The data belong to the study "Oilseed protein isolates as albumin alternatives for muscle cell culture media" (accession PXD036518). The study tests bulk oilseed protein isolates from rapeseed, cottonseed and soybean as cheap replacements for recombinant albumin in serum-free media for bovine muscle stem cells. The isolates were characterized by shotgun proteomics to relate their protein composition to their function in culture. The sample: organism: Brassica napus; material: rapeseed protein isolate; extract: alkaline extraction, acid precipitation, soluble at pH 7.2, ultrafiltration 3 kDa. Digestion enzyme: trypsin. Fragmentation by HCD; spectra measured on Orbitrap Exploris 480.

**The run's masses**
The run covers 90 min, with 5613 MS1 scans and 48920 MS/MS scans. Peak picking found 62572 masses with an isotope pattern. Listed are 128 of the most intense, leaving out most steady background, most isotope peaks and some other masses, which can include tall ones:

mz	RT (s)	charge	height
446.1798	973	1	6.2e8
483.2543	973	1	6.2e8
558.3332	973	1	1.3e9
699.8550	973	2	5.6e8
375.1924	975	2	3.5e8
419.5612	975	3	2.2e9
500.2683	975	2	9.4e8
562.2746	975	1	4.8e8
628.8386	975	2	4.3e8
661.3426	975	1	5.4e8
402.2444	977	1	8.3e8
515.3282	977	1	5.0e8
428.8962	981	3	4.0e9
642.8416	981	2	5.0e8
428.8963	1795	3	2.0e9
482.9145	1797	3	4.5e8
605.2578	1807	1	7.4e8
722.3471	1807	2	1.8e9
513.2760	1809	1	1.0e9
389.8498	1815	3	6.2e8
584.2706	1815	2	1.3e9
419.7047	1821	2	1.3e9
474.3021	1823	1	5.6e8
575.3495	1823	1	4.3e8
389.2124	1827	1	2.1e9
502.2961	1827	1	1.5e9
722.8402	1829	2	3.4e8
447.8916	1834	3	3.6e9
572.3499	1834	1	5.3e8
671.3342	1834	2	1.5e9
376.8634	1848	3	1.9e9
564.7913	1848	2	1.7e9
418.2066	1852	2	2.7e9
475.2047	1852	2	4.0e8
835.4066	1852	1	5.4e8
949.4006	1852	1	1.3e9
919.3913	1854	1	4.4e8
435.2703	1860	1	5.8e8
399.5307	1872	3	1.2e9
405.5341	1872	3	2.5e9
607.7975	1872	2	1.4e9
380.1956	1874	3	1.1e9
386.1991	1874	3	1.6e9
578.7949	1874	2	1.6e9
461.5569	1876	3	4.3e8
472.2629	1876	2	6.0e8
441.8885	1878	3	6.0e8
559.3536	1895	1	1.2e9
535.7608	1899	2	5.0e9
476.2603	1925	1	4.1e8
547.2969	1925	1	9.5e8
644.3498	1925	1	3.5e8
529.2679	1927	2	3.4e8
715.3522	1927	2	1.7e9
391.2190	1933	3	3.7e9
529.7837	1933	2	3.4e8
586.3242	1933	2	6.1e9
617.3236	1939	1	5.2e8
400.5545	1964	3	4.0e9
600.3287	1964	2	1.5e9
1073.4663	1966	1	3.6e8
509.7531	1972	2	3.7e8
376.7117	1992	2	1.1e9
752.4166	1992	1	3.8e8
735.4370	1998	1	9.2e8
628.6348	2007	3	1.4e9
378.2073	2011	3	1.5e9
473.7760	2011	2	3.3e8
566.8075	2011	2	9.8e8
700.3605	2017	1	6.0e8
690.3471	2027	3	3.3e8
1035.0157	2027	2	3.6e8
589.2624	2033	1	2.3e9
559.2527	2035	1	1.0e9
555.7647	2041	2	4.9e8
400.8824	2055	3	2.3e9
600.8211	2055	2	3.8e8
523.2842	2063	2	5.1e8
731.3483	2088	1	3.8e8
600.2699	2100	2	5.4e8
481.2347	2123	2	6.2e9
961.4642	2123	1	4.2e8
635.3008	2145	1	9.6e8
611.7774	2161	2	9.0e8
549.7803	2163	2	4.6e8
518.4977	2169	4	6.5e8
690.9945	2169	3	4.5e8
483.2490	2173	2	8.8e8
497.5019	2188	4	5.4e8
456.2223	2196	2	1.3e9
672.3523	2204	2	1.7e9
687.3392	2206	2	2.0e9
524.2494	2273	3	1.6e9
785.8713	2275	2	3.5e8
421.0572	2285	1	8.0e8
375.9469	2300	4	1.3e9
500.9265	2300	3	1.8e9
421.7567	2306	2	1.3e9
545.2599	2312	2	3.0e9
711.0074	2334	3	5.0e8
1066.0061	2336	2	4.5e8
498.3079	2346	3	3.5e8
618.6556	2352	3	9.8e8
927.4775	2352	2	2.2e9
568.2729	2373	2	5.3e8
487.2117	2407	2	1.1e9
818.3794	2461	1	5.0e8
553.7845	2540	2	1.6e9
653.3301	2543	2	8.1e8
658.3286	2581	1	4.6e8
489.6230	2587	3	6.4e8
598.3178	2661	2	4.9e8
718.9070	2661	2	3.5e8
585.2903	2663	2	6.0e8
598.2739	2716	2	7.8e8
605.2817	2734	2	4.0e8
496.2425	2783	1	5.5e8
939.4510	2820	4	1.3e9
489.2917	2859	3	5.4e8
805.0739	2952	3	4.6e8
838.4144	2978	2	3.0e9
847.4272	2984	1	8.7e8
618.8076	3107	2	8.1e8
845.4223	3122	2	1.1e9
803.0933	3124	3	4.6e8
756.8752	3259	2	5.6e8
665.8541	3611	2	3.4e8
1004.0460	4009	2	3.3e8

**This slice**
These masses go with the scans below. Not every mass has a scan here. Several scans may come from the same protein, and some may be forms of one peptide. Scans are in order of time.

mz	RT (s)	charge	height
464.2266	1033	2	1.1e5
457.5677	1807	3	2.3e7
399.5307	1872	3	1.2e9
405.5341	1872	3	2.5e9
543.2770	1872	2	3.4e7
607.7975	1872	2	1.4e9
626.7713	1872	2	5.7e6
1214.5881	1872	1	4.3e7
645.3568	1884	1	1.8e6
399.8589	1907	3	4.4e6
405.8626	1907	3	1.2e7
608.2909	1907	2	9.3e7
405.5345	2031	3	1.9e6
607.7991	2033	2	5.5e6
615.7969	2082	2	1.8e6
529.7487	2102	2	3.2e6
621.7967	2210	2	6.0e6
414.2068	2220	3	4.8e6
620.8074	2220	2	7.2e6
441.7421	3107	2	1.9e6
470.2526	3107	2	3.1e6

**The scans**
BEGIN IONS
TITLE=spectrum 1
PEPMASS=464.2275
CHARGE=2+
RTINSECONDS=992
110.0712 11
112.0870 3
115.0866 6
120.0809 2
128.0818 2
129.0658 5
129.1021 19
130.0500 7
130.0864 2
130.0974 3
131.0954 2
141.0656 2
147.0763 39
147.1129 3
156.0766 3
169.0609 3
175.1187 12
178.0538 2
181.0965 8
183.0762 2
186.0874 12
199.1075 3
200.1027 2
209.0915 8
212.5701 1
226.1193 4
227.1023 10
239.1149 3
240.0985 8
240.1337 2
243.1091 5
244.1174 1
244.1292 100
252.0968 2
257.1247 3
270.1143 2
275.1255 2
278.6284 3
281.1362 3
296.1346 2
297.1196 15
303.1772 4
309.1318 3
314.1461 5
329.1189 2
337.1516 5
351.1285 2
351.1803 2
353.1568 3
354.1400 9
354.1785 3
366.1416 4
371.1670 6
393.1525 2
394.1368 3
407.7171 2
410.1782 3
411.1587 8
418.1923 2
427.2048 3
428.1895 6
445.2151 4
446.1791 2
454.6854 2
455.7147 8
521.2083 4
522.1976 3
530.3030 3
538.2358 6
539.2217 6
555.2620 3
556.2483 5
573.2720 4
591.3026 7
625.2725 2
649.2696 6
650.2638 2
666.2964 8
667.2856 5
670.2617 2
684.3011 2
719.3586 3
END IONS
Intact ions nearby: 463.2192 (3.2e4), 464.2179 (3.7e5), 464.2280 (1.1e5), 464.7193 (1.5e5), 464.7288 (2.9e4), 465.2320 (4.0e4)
First choice: no peptide assigned

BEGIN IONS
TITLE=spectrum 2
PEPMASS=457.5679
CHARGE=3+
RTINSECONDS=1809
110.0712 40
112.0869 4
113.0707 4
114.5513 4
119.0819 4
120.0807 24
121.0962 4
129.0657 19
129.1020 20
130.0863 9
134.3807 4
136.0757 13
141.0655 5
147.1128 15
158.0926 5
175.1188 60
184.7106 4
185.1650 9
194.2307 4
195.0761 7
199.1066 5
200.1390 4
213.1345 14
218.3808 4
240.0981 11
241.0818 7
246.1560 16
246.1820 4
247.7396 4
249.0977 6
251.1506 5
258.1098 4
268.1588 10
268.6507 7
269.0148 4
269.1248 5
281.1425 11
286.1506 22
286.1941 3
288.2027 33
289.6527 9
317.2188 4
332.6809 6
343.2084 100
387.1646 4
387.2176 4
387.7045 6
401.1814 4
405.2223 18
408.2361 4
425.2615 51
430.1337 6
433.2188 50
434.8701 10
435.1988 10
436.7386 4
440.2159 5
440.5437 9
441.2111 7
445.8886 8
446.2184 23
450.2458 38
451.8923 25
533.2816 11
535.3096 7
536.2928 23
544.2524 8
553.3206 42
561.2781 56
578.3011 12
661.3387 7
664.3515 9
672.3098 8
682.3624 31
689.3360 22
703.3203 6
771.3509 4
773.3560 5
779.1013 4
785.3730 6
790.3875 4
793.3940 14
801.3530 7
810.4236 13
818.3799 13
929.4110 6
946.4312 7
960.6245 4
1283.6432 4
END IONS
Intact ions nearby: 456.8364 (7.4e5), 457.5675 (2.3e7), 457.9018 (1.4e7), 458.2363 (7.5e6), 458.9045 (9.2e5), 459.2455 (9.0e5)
First choice: REFQQEQHLR - 0.99
Protein: Napin-1A (P24565)
Fragment ions: 175.1188 -> y1, 288.2027 -> y2, 425.2615 -> y3, 213.1345 -> y3^2, 553.3206 -> y4, 682.3624 -> y5, 810.4236 -> y6, 286.1506 -> b2, 433.2188 -> b3, 561.2781 -> b4, 281.1425 -> b4^2, 689.3360 -> b5, 818.3799 -> b6, 946.4312 -> b7, 158.0926 -> y1-NH3, 408.2361 -> y3-NH3, 535.3096 -> y4-H2O, 536.2928 -> y4-NH3, 268.6507 -> y4-NH3^2, 664.3515 -> y5-H2O, 332.6809 -> y5-H2O^2, 793.3940 -> y6-NH3, 269.1248 -> b2-NH3, 544.2524 -> b4-NH3, 672.3098 -> b5-NH3, 801.3530 -> b6-NH3, 401.1814 -> b6-NH3^2, 929.4110 -> b7-NH3, 405.2223 -> a3, 533.2816 -> a4, 661.3387 -> a5, 790.3875 -> a6, 451.8923 -> p-NH3^3, 240.0981 -> internal QE-H2O, 251.1506 -> internal HL, 258.1098 -> internal QE, 110.0712 -> Imm-H, 112.0869 -> Imm-R-NH3, 120.0807 -> Imm-F

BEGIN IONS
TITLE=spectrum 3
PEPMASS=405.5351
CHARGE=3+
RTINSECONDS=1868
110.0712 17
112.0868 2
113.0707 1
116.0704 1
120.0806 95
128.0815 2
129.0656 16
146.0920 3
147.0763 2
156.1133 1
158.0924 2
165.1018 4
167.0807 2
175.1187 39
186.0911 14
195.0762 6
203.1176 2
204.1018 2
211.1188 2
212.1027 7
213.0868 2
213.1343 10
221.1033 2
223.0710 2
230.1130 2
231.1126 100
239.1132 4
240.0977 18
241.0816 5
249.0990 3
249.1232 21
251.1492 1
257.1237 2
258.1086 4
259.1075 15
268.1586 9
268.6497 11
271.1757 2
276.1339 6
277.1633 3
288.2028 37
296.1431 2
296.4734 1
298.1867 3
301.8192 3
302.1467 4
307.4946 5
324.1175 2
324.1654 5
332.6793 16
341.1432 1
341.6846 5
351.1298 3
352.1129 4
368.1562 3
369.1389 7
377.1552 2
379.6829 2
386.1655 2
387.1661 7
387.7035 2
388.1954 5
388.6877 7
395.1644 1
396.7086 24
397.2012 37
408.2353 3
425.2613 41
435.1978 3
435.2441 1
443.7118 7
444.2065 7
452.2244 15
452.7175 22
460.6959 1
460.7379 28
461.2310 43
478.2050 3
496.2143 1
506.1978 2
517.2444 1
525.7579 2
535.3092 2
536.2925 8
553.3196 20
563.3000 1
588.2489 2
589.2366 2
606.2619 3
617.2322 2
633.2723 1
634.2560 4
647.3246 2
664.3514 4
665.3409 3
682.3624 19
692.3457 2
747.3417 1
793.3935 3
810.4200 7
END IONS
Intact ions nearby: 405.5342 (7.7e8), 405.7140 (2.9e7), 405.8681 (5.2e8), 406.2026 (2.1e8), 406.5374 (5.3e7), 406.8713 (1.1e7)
Against scan 2, this peptide measures about 156.10 Da lighter. Shared peaks include scan 2's y1, y2, y3, y3^2, y4, y5 and y6.
First choice: EFQQEQHLR - 0.98
Protein: Napin-1A (P24565)
Fragment ions: 175.1187 -> y1, 288.2028 -> y2, 425.2613 -> y3, 213.1343 -> y3^2, 553.3196 -> y4, 277.1633 -> y4^2, 682.3624 -> y5, 341.6846 -> y5^2, 810.4200 -> y6, 158.0924 -> y1-NH3, 271.1757 -> y2-NH3, 408.2353 -> y3-NH3, 535.3092 -> y4-H2O, 536.2925 -> y4-NH3, 268.6497 -> y4-NH3^2, 664.3514 -> y5-H2O, 665.3409 -> y5-NH3, 332.6793 -> y5-H2O^2, 793.3935 -> y6-NH3, 396.7086 -> y6-H2O^2, 397.2012 -> y6-NH3^2, 460.7379 -> y7-H2O^2, 461.2310 -> y7-NH3^2, 259.1075 -> b2-H2O, 387.1661 -> b3-H2O, 249.1232 -> a2, 230.1130 -> internal QE-CO, 240.0977 -> internal QE-H2O, 251.1492 -> internal HL, 257.1237 -> internal QQ, 258.1086 -> internal QE, 276.1339 -> internal FQ, 368.1562 -> internal QQE-H2O, 377.1552 -> internal EQH-H2O, 386.1655 -> internal QQE, 395.1644 -> internal EQH, 110.0712 -> Imm-H, 112.0868 -> Imm-R-NH3, 120.0806 -> Imm-F

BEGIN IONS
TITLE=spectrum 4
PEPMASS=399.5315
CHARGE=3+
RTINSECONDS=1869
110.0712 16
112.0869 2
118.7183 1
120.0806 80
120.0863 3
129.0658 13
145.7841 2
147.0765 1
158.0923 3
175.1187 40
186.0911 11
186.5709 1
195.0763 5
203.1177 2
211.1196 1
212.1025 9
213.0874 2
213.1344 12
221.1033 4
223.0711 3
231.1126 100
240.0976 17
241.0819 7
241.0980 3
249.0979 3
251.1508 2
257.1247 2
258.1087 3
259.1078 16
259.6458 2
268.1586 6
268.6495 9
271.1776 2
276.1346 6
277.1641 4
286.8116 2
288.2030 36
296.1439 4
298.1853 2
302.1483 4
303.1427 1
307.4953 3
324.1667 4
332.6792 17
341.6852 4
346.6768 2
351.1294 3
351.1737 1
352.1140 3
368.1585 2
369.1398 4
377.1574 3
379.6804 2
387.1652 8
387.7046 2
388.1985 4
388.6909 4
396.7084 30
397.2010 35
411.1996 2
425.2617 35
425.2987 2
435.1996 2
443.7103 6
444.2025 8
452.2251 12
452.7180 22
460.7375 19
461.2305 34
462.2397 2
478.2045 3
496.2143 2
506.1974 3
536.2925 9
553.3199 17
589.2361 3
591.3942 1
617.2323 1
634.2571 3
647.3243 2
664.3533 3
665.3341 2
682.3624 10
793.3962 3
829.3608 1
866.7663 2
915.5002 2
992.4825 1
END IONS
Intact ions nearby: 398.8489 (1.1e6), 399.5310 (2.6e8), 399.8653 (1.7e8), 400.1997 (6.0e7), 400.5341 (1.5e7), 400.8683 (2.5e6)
First choice: unidentified

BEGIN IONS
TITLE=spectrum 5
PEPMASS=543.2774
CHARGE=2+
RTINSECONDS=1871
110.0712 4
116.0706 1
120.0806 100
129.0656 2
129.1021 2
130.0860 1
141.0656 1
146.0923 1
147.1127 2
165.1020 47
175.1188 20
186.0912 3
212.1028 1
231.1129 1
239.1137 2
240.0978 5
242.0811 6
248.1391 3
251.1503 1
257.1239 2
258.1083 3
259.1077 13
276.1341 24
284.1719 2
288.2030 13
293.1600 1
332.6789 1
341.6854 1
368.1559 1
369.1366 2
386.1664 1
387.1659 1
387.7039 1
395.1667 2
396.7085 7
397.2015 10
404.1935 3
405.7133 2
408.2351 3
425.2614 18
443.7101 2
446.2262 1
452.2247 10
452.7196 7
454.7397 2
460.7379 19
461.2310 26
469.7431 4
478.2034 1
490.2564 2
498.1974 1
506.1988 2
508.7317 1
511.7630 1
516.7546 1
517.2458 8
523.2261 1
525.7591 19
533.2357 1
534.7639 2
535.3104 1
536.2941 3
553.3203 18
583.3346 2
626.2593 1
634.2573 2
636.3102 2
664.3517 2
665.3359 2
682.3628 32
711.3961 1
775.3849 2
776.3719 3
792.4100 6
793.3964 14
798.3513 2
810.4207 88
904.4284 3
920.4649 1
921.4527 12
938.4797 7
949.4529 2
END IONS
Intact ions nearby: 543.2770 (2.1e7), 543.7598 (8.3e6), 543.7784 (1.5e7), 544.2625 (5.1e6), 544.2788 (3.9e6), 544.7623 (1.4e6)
Compared with scan 3, this peptide measures about 129.04 Da lighter. The two peak together, so the shorter may have broken off the longer in the ion source. The peaks in common include that scan's y1, y2, y3, y4, y5, y5^2 and y6.
First choice: FQQEQHLR - 0.99
Protein: Napin-1A (P24565)
Fragment ions: 175.1188 -> y1, 288.2030 -> y2, 425.2614 -> y3, 553.3203 -> y4, 682.3628 -> y5, 341.6854 -> y5^2, 810.4207 -> y6, 405.7133 -> y6^2, 938.4797 -> y7, 469.7431 -> y7^2, 276.1341 -> b2, 404.1935 -> b3, 533.2357 -> b4, 798.3513 -> b6, 408.2351 -> y3-NH3, 535.3104 -> y4-H2O, 536.2941 -> y4-NH3, 664.3517 -> y5-H2O, 665.3359 -> y5-NH3, 332.6789 -> y5-H2O^2, 792.4100 -> y6-H2O, 793.3964 -> y6-NH3, 396.7085 -> y6-H2O^2, 397.2015 -> y6-NH3^2, 920.4649 -> y7-H2O, 921.4527 -> y7-NH3, 460.7379 -> y7-H2O^2, 461.2310 -> y7-NH3^2, 259.1077 -> b2-NH3, 387.1659 -> b3-NH3, 248.1391 -> a2, 534.7639 -> p-NH3^2, 240.0978 -> internal QE-H2O, 251.1503 -> internal HL, 257.1239 -> internal QQ, 258.1083 -> internal QE, 368.1559 -> internal QQE-H2O, 386.1664 -> internal QQE, 395.1667 -> internal EQH, 523.2261 -> internal QEQH, 110.0712 -> Imm-H, 120.0806 -> Imm-F

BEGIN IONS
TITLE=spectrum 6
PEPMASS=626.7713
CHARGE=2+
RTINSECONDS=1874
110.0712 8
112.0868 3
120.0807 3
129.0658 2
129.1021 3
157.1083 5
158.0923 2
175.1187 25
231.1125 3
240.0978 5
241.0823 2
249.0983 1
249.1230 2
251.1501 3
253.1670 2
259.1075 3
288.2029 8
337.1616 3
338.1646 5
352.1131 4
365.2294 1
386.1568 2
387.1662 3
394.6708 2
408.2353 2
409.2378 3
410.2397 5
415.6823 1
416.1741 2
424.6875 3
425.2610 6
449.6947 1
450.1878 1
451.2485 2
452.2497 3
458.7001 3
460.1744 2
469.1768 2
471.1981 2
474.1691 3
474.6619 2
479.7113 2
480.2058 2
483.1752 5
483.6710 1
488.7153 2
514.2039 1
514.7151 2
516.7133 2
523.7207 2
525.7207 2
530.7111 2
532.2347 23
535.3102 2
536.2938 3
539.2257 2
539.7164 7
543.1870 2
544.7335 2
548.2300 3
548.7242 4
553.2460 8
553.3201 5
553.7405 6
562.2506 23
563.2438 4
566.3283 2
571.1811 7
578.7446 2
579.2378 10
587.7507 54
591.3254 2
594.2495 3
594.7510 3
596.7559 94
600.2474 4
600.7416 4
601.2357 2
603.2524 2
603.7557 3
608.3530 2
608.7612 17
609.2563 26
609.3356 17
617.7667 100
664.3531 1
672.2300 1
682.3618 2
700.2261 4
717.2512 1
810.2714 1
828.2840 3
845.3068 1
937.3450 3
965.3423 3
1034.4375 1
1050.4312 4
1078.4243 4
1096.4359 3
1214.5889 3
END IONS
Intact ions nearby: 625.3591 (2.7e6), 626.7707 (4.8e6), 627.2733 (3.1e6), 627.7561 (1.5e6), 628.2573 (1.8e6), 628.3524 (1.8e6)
First choice: none found

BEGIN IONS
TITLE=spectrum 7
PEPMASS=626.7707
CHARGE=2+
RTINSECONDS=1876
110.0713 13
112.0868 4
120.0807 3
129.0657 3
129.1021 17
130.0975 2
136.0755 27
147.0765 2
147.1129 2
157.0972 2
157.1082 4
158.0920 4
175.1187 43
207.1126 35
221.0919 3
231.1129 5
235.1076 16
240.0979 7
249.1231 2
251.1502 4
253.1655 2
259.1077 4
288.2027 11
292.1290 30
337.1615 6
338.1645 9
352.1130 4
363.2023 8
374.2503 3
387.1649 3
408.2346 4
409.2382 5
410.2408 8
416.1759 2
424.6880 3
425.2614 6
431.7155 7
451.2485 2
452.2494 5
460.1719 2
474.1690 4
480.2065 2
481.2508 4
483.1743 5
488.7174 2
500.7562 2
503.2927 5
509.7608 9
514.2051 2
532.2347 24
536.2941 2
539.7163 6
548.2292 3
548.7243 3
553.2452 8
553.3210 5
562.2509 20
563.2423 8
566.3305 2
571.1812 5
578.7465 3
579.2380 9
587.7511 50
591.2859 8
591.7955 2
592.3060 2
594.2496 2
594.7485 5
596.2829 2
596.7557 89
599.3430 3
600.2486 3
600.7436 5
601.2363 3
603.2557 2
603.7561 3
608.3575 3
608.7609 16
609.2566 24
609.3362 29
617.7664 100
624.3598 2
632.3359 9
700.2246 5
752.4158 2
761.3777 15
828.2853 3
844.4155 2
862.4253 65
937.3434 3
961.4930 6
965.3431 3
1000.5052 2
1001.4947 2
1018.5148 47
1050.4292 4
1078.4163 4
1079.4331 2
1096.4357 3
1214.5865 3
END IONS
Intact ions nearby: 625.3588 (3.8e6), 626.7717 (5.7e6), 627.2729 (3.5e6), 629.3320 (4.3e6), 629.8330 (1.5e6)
First choice: no peptide assigned

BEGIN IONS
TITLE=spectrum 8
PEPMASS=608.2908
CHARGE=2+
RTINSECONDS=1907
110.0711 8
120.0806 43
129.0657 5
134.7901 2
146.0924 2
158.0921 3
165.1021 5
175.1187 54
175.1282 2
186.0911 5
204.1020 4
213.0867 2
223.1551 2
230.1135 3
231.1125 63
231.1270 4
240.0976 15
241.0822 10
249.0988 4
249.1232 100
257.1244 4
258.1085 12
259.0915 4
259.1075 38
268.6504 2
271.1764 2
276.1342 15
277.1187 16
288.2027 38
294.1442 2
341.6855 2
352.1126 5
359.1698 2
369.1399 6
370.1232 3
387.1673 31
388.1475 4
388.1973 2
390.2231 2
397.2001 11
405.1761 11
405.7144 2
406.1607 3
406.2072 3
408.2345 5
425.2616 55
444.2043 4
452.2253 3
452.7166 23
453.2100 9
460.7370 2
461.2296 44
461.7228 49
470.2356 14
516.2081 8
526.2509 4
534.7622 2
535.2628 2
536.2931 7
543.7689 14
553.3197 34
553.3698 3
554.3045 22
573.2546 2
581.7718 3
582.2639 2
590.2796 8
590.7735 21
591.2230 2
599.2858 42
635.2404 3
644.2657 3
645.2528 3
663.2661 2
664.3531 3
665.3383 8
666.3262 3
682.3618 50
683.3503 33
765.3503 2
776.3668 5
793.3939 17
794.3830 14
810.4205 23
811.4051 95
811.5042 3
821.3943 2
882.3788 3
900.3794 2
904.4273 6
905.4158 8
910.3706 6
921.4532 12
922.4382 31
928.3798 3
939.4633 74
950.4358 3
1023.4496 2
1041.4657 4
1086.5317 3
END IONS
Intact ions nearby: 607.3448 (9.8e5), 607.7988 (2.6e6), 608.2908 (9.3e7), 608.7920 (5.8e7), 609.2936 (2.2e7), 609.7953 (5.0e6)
Compared with scan 3, the neutral mass is about 0.98 Da heavier. The peaks in common include scan 3's y1, y2, y3, y4, y5 and y5^2. Shifted by that mass: that scan's y6 to 811.4051.
First choice: EFQQ[Deamidated]EQHLR - 0.98
Protein: Napin-1A (P24565)
Fragment ions: 175.1187 -> y1, 288.2027 -> y2, 425.2616 -> y3, 553.3197 -> y4, 682.3618 -> y5, 341.6855 -> y5^2, 811.4051 -> y6, 406.2072 -> y6^2, 939.4633 -> y7, 470.2356 -> y7^2, 1086.5317 -> y8, 543.7689 -> y8^2, 277.1187 -> b2, 405.1761 -> b3, 663.2661 -> b5, 928.3798 -> b7, 1041.4657 -> b8, 158.0921 -> y1-NH3, 271.1764 -> y2-NH3, 408.2345 -> y3-NH3, 536.2931 -> y4-NH3, 268.6504 -> y4-NH3^2, 664.3531 -> y5-H2O, 665.3383 -> y5-NH3, 793.3939 -> y6-H2O, 794.3830 -> y6-NH3, 397.2001 -> y6-H2O^2, 921.4532 -> y7-H2O, 922.4382 -> y7-NH3, 461.2296 -> y7-H2O^2, 461.7228 -> y7-NH3^2, 534.7622 -> y8-H2O^2, 259.1075 -> b2-H2O, 387.1673 -> b3-H2O, 388.1475 -> b3-NH3, 516.2081 -> b4-H2O, 645.2528 -> b5-H2O, 910.3706 -> b7-H2O, 1023.4496 -> b8-H2O, 249.1232 -> a2, 900.3794 -> a7, 599.2858 -> p-H2O^2, 230.1135 -> internal QQ[Deamidated]-CO, 241.0822 -> internal Q[Deamidated]E-H2O, 258.1085 -> internal QQ[Deamidated], 259.0915 -> internal Q[Deamidated]E, 276.1342 -> internal FQ, 110.0711 -> Imm-H, 120.0806 -> Imm-F, 535.2628 -> y8-H2O^2+i

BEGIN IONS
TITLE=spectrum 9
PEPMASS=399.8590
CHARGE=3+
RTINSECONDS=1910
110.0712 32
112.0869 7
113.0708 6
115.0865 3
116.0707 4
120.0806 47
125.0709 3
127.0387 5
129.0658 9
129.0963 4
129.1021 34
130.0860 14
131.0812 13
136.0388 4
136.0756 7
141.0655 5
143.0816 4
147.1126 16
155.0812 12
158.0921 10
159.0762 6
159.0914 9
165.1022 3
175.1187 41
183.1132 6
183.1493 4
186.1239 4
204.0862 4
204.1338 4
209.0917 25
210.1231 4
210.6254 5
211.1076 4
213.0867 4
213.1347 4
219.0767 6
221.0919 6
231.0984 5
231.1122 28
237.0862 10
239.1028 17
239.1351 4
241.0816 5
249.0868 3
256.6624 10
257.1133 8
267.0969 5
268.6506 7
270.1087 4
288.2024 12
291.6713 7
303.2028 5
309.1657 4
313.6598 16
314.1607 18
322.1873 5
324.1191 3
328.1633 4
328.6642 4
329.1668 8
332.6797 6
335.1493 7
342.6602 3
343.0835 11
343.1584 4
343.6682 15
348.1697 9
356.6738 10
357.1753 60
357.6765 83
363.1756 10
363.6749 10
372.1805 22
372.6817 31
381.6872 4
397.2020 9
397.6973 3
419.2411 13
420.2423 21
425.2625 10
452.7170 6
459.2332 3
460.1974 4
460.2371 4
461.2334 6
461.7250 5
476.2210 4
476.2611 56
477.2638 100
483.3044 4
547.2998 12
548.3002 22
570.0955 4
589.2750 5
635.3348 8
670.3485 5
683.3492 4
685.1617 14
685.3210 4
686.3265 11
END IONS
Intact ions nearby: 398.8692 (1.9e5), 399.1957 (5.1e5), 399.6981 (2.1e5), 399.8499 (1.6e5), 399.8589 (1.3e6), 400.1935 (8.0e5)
First choice: EFQQEQ[Ammonia-loss]HLR - 0.45; else EFQQ[Ammonia-loss]EQHLR - 0.05; else something unlisted - 0.50
Protein: Napin-1A (P24565), if the peptide is right
Fragment ions, assuming the first: 175.1187 -> y1, 288.2024 -> y2, 425.2625 -> y3, 213.1347 -> y3^2, 268.6506 -> y4^2, 397.2020 -> y6^2, 461.2334 -> y7^2, 158.0921 -> y1-NH3, 452.7170 -> y7-NH3^2, 110.0712 -> Imm-H, 112.0869 -> Imm-R-NH3, 120.0806 -> Imm-F

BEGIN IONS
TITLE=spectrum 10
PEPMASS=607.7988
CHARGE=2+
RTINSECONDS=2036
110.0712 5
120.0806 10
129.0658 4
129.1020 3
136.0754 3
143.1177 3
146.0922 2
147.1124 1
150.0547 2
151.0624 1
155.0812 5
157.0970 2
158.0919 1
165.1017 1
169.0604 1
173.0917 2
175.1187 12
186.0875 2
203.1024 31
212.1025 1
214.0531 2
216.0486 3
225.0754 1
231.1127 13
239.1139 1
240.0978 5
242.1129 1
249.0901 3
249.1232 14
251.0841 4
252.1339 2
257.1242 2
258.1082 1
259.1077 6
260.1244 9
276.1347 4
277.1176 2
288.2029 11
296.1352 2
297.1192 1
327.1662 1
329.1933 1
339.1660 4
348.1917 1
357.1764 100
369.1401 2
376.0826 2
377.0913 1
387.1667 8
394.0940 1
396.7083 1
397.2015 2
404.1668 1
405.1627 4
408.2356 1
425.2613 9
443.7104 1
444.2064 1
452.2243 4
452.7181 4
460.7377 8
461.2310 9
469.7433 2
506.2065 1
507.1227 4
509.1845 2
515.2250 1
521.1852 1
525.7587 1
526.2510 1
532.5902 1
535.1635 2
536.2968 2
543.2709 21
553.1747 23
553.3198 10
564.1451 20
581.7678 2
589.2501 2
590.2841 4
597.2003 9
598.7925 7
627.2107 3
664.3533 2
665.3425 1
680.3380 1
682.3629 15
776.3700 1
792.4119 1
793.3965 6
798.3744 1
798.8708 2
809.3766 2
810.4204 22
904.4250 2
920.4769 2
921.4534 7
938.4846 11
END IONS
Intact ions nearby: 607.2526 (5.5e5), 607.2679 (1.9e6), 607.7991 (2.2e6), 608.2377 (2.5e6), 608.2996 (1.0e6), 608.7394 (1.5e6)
Same neutral mass as scan 3, at another charge, but 3 min later. Recurring here: scan 3's y1, y2, y3, y4, y5 and y6.
First choice: EFQQEQHLR - 0.99
Protein: Napin-1A (P24565)
Fragment ions: 175.1187 -> y1, 288.2029 -> y2, 425.2613 -> y3, 553.3198 -> y4, 682.3629 -> y5, 810.4204 -> y6, 938.4846 -> y7, 469.7433 -> y7^2, 277.1176 -> b2, 158.0919 -> y1-NH3, 408.2356 -> y3-NH3, 536.2968 -> y4-NH3, 664.3533 -> y5-H2O, 792.4119 -> y6-H2O, 793.3965 -> y6-NH3, 396.7083 -> y6-H2O^2, 397.2015 -> y6-NH3^2, 920.4769 -> y7-H2O, 921.4534 -> y7-NH3, 460.7377 -> y7-H2O^2, 461.2310 -> y7-NH3^2, 259.1077 -> b2-H2O, 387.1667 -> b3-H2O, 515.2250 -> b4-H2O, 249.1232 -> a2, 598.7925 -> p-H2O^2, 110.0712 -> Imm-H, 120.0806 -> Imm-F

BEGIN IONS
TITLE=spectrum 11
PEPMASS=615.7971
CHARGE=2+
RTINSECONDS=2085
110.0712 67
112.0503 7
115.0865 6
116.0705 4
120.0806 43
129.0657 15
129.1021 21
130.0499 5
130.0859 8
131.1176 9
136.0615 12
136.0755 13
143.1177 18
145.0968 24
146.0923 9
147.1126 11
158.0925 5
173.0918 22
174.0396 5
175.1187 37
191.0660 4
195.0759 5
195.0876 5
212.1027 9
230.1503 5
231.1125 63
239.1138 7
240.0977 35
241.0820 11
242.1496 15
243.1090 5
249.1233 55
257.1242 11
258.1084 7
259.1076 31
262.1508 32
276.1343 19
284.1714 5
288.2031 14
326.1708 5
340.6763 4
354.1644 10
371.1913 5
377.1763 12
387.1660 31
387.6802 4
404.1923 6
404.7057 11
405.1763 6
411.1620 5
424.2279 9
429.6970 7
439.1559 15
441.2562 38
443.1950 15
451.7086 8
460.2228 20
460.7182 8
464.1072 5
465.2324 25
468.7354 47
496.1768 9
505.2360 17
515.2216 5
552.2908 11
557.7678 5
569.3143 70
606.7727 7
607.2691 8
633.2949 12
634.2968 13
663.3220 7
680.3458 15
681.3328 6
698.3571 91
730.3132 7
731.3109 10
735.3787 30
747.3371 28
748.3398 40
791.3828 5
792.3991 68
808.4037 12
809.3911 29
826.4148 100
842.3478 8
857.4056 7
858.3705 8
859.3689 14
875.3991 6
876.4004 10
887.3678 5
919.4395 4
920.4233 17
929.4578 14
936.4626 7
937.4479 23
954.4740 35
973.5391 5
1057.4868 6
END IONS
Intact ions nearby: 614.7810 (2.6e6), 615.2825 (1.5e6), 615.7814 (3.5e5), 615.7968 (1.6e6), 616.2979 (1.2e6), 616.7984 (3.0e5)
Compared with scan 3, the neutral mass is about 16.00 Da heavier. Recurring here: that scan's y1 and y2. Moved by the same mass: that scan's y3 to 441.2562, y4 to 569.3143, y5 to 698.3571, y6 to 826.4148.
First choice: EFQQEQH[Oxidation]LR - 0.90
Protein: Napin-1A (P24565)
Fragment ions: 175.1187 -> y1, 288.2031 -> y2, 441.2562 -> y3, 569.3143 -> y4, 698.3571 -> y5, 826.4148 -> y6, 954.4740 -> y7, 405.1763 -> b3, 158.0925 -> y1-NH3, 424.2279 -> y3-NH3, 552.2908 -> y4-NH3, 680.3458 -> y5-H2O, 681.3328 -> y5-NH3, 340.6763 -> y5-H2O^2, 808.4037 -> y6-H2O, 809.3911 -> y6-NH3, 404.7057 -> y6-H2O^2, 936.4626 -> y7-H2O, 937.4479 -> y7-NH3, 468.7354 -> y7-H2O^2, 259.1076 -> b2-H2O, 387.1660 -> b3-H2O, 515.2216 -> b4-H2O, 249.1233 -> a2, 240.0977 -> internal QE-H2O, 257.1242 -> internal QQ, 258.1084 -> internal QE, 276.1343 -> internal FQ, 404.1923 -> internal FQQ, 411.1620 -> internal EQH[Oxidation], 110.0712 -> Imm-H, 120.0806 -> Imm-F

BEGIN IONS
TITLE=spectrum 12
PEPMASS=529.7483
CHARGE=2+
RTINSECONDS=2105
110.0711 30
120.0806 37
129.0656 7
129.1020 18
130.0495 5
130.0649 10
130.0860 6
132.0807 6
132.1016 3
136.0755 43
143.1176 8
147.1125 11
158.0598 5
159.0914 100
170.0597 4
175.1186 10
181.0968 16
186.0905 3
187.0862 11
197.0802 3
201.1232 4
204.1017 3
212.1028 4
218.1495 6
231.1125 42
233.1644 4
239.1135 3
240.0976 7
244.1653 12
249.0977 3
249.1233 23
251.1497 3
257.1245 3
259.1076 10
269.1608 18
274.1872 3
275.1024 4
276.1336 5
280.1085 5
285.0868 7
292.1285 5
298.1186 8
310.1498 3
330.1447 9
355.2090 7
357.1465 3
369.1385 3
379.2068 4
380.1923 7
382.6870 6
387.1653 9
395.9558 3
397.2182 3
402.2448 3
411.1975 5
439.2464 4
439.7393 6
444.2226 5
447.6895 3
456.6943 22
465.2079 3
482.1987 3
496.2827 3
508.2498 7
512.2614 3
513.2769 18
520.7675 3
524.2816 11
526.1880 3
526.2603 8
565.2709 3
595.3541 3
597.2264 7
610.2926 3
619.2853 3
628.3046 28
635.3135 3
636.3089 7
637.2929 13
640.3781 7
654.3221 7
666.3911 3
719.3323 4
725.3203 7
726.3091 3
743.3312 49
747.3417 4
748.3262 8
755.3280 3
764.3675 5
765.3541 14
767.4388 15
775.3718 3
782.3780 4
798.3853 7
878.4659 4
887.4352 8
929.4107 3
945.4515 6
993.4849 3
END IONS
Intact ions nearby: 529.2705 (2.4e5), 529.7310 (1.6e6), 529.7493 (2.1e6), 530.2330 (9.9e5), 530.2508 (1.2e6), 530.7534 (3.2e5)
Against scan 10, the neutral mass is about 156.10 Da lighter. Moved by the same mass: scan 10's y2 to 132.1016 (y1 here), y3 to 269.1608 (y2 here), y4 to 397.2182 (y3 here), y5 to 526.2603 (y4 here), y6 to 654.3221 (y5 here).
First choice: EFQQEQHL - 0.99
Protein: Napin-1A (P24565)
Fragment ions: 132.1016 -> y1, 269.1608 -> y2, 397.2182 -> y3, 526.2603 -> y4, 654.3221 -> y5, 782.3780 -> y6, 251.1497 -> y2-H2O, 379.2068 -> y3-H2O, 380.1923 -> y3-NH3, 508.2498 -> y4-H2O, 636.3089 -> y5-H2O, 637.2929 -> y5-NH3, 764.3675 -> y6-H2O, 765.3541 -> y6-NH3, 382.6870 -> y6-H2O^2, 259.1076 -> b2-H2O, 387.1653 -> b3-H2O, 249.1233 -> a2, 110.0711 -> Imm-H, 120.0806 -> Imm-F

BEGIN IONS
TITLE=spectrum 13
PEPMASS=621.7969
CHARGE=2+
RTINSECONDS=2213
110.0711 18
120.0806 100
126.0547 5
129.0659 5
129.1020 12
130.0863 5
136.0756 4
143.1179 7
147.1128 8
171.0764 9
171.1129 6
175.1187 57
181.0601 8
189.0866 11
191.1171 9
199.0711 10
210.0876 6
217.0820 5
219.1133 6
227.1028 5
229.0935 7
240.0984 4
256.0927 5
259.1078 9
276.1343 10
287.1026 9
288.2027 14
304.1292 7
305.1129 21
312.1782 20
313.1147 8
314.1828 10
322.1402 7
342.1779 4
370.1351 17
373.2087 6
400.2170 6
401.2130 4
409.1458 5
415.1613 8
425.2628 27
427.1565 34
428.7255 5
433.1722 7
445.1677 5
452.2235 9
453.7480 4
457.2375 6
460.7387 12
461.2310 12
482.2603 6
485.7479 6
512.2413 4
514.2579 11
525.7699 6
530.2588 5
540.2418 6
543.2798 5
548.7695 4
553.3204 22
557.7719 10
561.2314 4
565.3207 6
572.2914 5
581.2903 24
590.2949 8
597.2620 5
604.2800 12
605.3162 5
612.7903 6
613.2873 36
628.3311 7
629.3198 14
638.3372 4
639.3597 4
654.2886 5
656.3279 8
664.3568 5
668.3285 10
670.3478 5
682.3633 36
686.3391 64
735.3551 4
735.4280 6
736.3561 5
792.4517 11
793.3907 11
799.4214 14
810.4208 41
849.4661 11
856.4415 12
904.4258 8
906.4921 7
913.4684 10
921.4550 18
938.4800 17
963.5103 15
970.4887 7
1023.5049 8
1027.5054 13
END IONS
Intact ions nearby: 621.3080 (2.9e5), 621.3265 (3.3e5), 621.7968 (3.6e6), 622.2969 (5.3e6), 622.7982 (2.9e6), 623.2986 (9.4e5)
Relative to scan 3, the neutral mass is about 28.00 Da heavier. Recurring here: that scan's y1, y2, y3, y4, y5 and y6.
First choice: [Formyl]-EFQQEQHLR - 0.85; else something unlisted - 0.15
Protein: Napin-1A (P24565)
Fragment ions: 175.1187 -> y1, 288.2027 -> y2, 425.2628 -> y3, 553.3204 -> y4, 682.3633 -> y5, 810.4208 -> y6, 938.4800 -> y7, 543.2798 -> y8^2, 305.1129 -> b2, 433.1722 -> b3, 561.2314 -> b4, 664.3568 -> y5-H2O, 793.3907 -> y6-NH3, 921.4550 -> y7-NH3, 460.7387 -> y7-H2O^2, 461.2310 -> y7-NH3^2, 287.1026 -> b2-H2O, 415.1613 -> b3-H2O, 612.7903 -> p-H2O^2, 613.2873 -> p-NH3^2, 276.1343 -> internal FQ, 110.0711 -> Imm-H, 120.0806 -> Imm-F

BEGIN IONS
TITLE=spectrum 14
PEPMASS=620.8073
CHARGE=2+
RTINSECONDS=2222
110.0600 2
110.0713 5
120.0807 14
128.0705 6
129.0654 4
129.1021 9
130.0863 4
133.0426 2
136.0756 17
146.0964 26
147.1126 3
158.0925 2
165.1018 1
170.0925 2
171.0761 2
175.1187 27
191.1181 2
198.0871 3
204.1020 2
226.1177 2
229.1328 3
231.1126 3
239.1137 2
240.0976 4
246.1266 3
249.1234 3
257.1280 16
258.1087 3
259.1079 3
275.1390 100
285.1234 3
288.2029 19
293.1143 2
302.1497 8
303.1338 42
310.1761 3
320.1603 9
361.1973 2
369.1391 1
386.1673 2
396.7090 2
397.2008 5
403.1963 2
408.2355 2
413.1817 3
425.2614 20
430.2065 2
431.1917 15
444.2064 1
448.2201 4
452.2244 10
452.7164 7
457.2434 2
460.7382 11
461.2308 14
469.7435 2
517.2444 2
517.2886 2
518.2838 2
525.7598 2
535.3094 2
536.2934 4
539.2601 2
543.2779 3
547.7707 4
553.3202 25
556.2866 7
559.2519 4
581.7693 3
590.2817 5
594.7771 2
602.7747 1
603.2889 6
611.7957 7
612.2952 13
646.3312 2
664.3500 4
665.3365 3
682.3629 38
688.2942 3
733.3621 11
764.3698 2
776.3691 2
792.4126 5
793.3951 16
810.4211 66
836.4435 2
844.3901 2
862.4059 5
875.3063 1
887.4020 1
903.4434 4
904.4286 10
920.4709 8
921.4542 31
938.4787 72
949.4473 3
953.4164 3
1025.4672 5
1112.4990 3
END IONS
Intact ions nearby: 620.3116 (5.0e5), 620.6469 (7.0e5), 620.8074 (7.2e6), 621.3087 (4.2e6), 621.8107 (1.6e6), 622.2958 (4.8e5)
Relative to scan 3, the neutral mass is about 26.02 Da heavier. Recurring here: scan 3's y1, y2, y3, y4, y5 and y6.
First choice: [Delta:H(2)C(2)]-EFQQEQHLR - 0.90
Protein: Napin-1A (P24565)
Fragment ions: 175.1187 -> y1, 288.2029 -> y2, 425.2614 -> y3, 553.3202 -> y4, 682.3629 -> y5, 810.4211 -> y6, 938.4787 -> y7, 469.7435 -> y7^2, 543.2779 -> y8^2, 303.1338 -> b2, 431.1917 -> b3, 559.2519 -> b4, 688.2942 -> b5, 953.4164 -> b7, 158.0925 -> y1-NH3, 408.2355 -> y3-NH3, 535.3094 -> y4-H2O, 536.2934 -> y4-NH3, 664.3500 -> y5-H2O, 665.3365 -> y5-NH3, 792.4126 -> y6-H2O, 793.3951 -> y6-NH3, 396.7090 -> y6-H2O^2, 397.2008 -> y6-NH3^2, 920.4709 -> y7-H2O, 921.4542 -> y7-NH3, 460.7382 -> y7-H2O^2, 461.2308 -> y7-NH3^2, 285.1234 -> b2-H2O, 413.1817 -> b3-H2O, 128.0705 -> a1, 275.1390 -> a2, 403.1963 -> a3, 611.7957 -> p-H2O^2, 612.2952 -> p-NH3^2, 240.0976 -> internal QE-H2O, 258.1087 -> internal QE, 386.1673 -> internal QQE, 110.0713 -> Imm-H, 120.0807 -> Imm-F

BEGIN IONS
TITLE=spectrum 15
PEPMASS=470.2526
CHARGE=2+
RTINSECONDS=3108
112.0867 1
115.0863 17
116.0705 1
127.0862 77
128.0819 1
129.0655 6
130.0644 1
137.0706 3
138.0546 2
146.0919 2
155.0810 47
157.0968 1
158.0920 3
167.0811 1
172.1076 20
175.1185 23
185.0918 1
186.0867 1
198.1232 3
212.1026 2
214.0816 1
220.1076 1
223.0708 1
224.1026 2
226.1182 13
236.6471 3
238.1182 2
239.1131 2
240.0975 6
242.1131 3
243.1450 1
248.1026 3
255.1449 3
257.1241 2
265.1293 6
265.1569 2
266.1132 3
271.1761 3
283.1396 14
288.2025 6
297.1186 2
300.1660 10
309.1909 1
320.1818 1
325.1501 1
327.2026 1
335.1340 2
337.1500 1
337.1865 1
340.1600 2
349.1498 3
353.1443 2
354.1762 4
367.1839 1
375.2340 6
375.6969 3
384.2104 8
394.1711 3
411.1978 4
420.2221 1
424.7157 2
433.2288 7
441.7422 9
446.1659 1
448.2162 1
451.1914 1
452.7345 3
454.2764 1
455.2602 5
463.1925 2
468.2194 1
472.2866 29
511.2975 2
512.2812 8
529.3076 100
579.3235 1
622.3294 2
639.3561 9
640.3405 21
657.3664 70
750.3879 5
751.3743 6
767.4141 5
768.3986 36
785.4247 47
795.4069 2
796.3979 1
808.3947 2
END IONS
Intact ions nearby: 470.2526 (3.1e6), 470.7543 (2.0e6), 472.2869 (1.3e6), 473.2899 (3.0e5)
First choice: GPQQGPSLR - 0.99
Protein: a variant or close relative of Napin-1A (P24565)
Fragment ions: 175.1185 -> y1, 288.2025 -> y2, 375.2340 -> y3, 472.2866 -> y4, 236.6471 -> y4^2, 529.3076 -> y5, 265.1569 -> y5^2, 657.3664 -> y6, 785.4247 -> y7, 441.7422 -> y8^2, 155.0810 -> b2, 283.1396 -> b3, 411.1978 -> b4, 468.2194 -> b5, 158.0920 -> y1-NH3, 271.1761 -> y2-NH3, 454.2764 -> y4-H2O, 455.2602 -> y4-NH3, 511.2975 -> y5-H2O, 512.2812 -> y5-NH3, 639.3561 -> y6-H2O, 640.3405 -> y6-NH3, 320.1818 -> y6-H2O^2, 767.4141 -> y7-H2O, 768.3986 -> y7-NH3, 384.2104 -> y7-H2O^2, 433.2288 -> y8-NH3^2, 137.0706 -> b2-H2O, 265.1293 -> b3-H2O, 266.1132 -> b3-NH3, 394.1711 -> b4-NH3, 451.1914 -> b5-NH3, 127.0862 -> a2, 255.1449 -> a3, 157.0968 -> internal PS-CO, 167.0811 -> internal PS-H2O, 185.0918 -> internal PS, 186.0867 -> internal QG, 198.1232 -> internal PQ-CO, 224.1026 -> internal GPS-H2O, 226.1182 -> internal PQ, 242.1131 -> internal GPS, 257.1241 -> internal QQ, 354.1762 -> internal PQQ, 112.0867 -> Imm-R-NH3

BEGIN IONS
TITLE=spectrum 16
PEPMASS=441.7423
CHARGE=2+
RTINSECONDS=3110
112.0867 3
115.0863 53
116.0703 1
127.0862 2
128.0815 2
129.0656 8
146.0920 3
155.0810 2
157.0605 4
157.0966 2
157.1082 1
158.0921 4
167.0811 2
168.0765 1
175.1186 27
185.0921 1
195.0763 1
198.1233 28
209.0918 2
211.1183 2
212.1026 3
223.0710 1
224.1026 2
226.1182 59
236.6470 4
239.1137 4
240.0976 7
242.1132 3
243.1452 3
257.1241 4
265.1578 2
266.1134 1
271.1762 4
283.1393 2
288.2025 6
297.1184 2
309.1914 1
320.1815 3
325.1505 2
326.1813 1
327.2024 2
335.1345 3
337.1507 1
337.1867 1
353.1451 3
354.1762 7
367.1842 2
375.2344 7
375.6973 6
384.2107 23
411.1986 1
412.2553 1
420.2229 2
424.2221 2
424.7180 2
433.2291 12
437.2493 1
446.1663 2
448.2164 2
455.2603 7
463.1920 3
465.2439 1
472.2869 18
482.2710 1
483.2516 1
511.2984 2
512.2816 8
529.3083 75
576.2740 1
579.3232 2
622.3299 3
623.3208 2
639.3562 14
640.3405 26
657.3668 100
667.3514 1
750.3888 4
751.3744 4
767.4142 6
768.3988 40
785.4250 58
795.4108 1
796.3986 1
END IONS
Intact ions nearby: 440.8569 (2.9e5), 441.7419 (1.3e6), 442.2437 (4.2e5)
Relative to scan 15, this peptide measures about 57.02 Da lighter. The two peak together, so the shorter may have broken off the longer in the ion source. The peaks in common include scan 15's y2, y3, y4, y4^2, y5, y5^2, y6 and y7. Moved by the same mass: that scan's b3 to 226.1182 (b2 here), b4 to 354.1762 (b3 here), b5 to 411.1986 (b4 here).
First choice: PQQGPSLR - 0.99
Protein: a variant or close relative of Napin-1A (P24565)
Fragment ions: 175.1186 -> y1, 288.2025 -> y2, 375.2344 -> y3, 472.2869 -> y4, 236.6470 -> y4^2, 529.3083 -> y5, 265.1578 -> y5^2, 657.3668 -> y6, 785.4250 -> y7, 226.1182 -> b2, 354.1762 -> b3, 411.1986 -> b4, 157.1082 -> y1-H2O, 158.0921 -> y1-NH3, 271.1762 -> y2-NH3, 455.2603 -> y4-NH3, 511.2984 -> y5-H2O, 512.2816 -> y5-NH3, 639.3562 -> y6-H2O, 640.3405 -> y6-NH3, 320.1815 -> y6-H2O^2, 767.4142 -> y7-H2O, 768.3988 -> y7-NH3, 384.2107 -> y7-H2O^2, 209.0918 -> b2-NH3, 337.1507 -> b3-NH3, 198.1233 -> a2, 326.1813 -> a3, 433.2291 -> p-NH3^2, 127.0862 -> internal GP-CO, 155.0810 -> internal GP, 157.0966 -> internal PS-CO, 167.0811 -> internal PS-H2O, 185.0921 -> internal PS, 224.1026 -> internal GPS-H2O, 242.1132 -> internal GPS, 257.1241 -> internal QQ, 283.1393 -> internal QGP, 112.0867 -> Imm-R-NH3

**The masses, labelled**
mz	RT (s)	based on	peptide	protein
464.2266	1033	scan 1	unknown	-
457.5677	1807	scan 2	REFQQEQHLR	Napin-1A (P24565)
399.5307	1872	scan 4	unknown	-
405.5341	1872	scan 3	EFQQEQHLR	Napin-1A (P24565)
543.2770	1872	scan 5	FQQEQHLR	Napin-1A (P24565)
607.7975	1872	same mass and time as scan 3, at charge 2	EFQQEQHLR	Napin-1A (P24565)
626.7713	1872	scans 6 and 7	unknown	-
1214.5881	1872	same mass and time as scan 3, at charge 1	EFQQEQHLR	Napin-1A (P24565)
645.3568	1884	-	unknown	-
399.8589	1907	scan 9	EFQQEQ[Ammonia-loss]HLR (only a guess)	Napin-1A (P24565), if the peptide is right
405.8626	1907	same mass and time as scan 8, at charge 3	EFQQ[Deamidated]EQHLR	Napin-1A (P24565)
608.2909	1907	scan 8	EFQQ[Deamidated]EQHLR	Napin-1A (P24565)
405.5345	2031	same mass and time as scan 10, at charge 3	EFQQEQHLR	Napin-1A (P24565)
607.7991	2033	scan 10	EFQQEQHLR	Napin-1A (P24565)
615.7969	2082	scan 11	EFQQEQH[Oxidation]LR	Napin-1A (P24565)
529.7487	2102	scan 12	EFQQEQHL	Napin-1A (P24565)
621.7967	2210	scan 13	[Formyl]-EFQQEQHLR	Napin-1A (P24565)
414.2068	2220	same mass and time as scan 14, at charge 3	[Delta:H(2)C(2)]-EFQQEQHLR	Napin-1A (P24565)
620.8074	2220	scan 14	[Delta:H(2)C(2)]-EFQQEQHLR	Napin-1A (P24565)
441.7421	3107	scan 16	PQQGPSLR	a variant or close relative of Napin-1A (P24565)
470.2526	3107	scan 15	GPQQGPSLR	a variant or close relative of Napin-1A (P24565)

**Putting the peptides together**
- Scans 2, 3, 5, 8, 10, 11, 12, 13, 14, 15 and 16: 6 peptides of Napin-1A (P24565) or of its close relatives. Scan 9 may belong here too.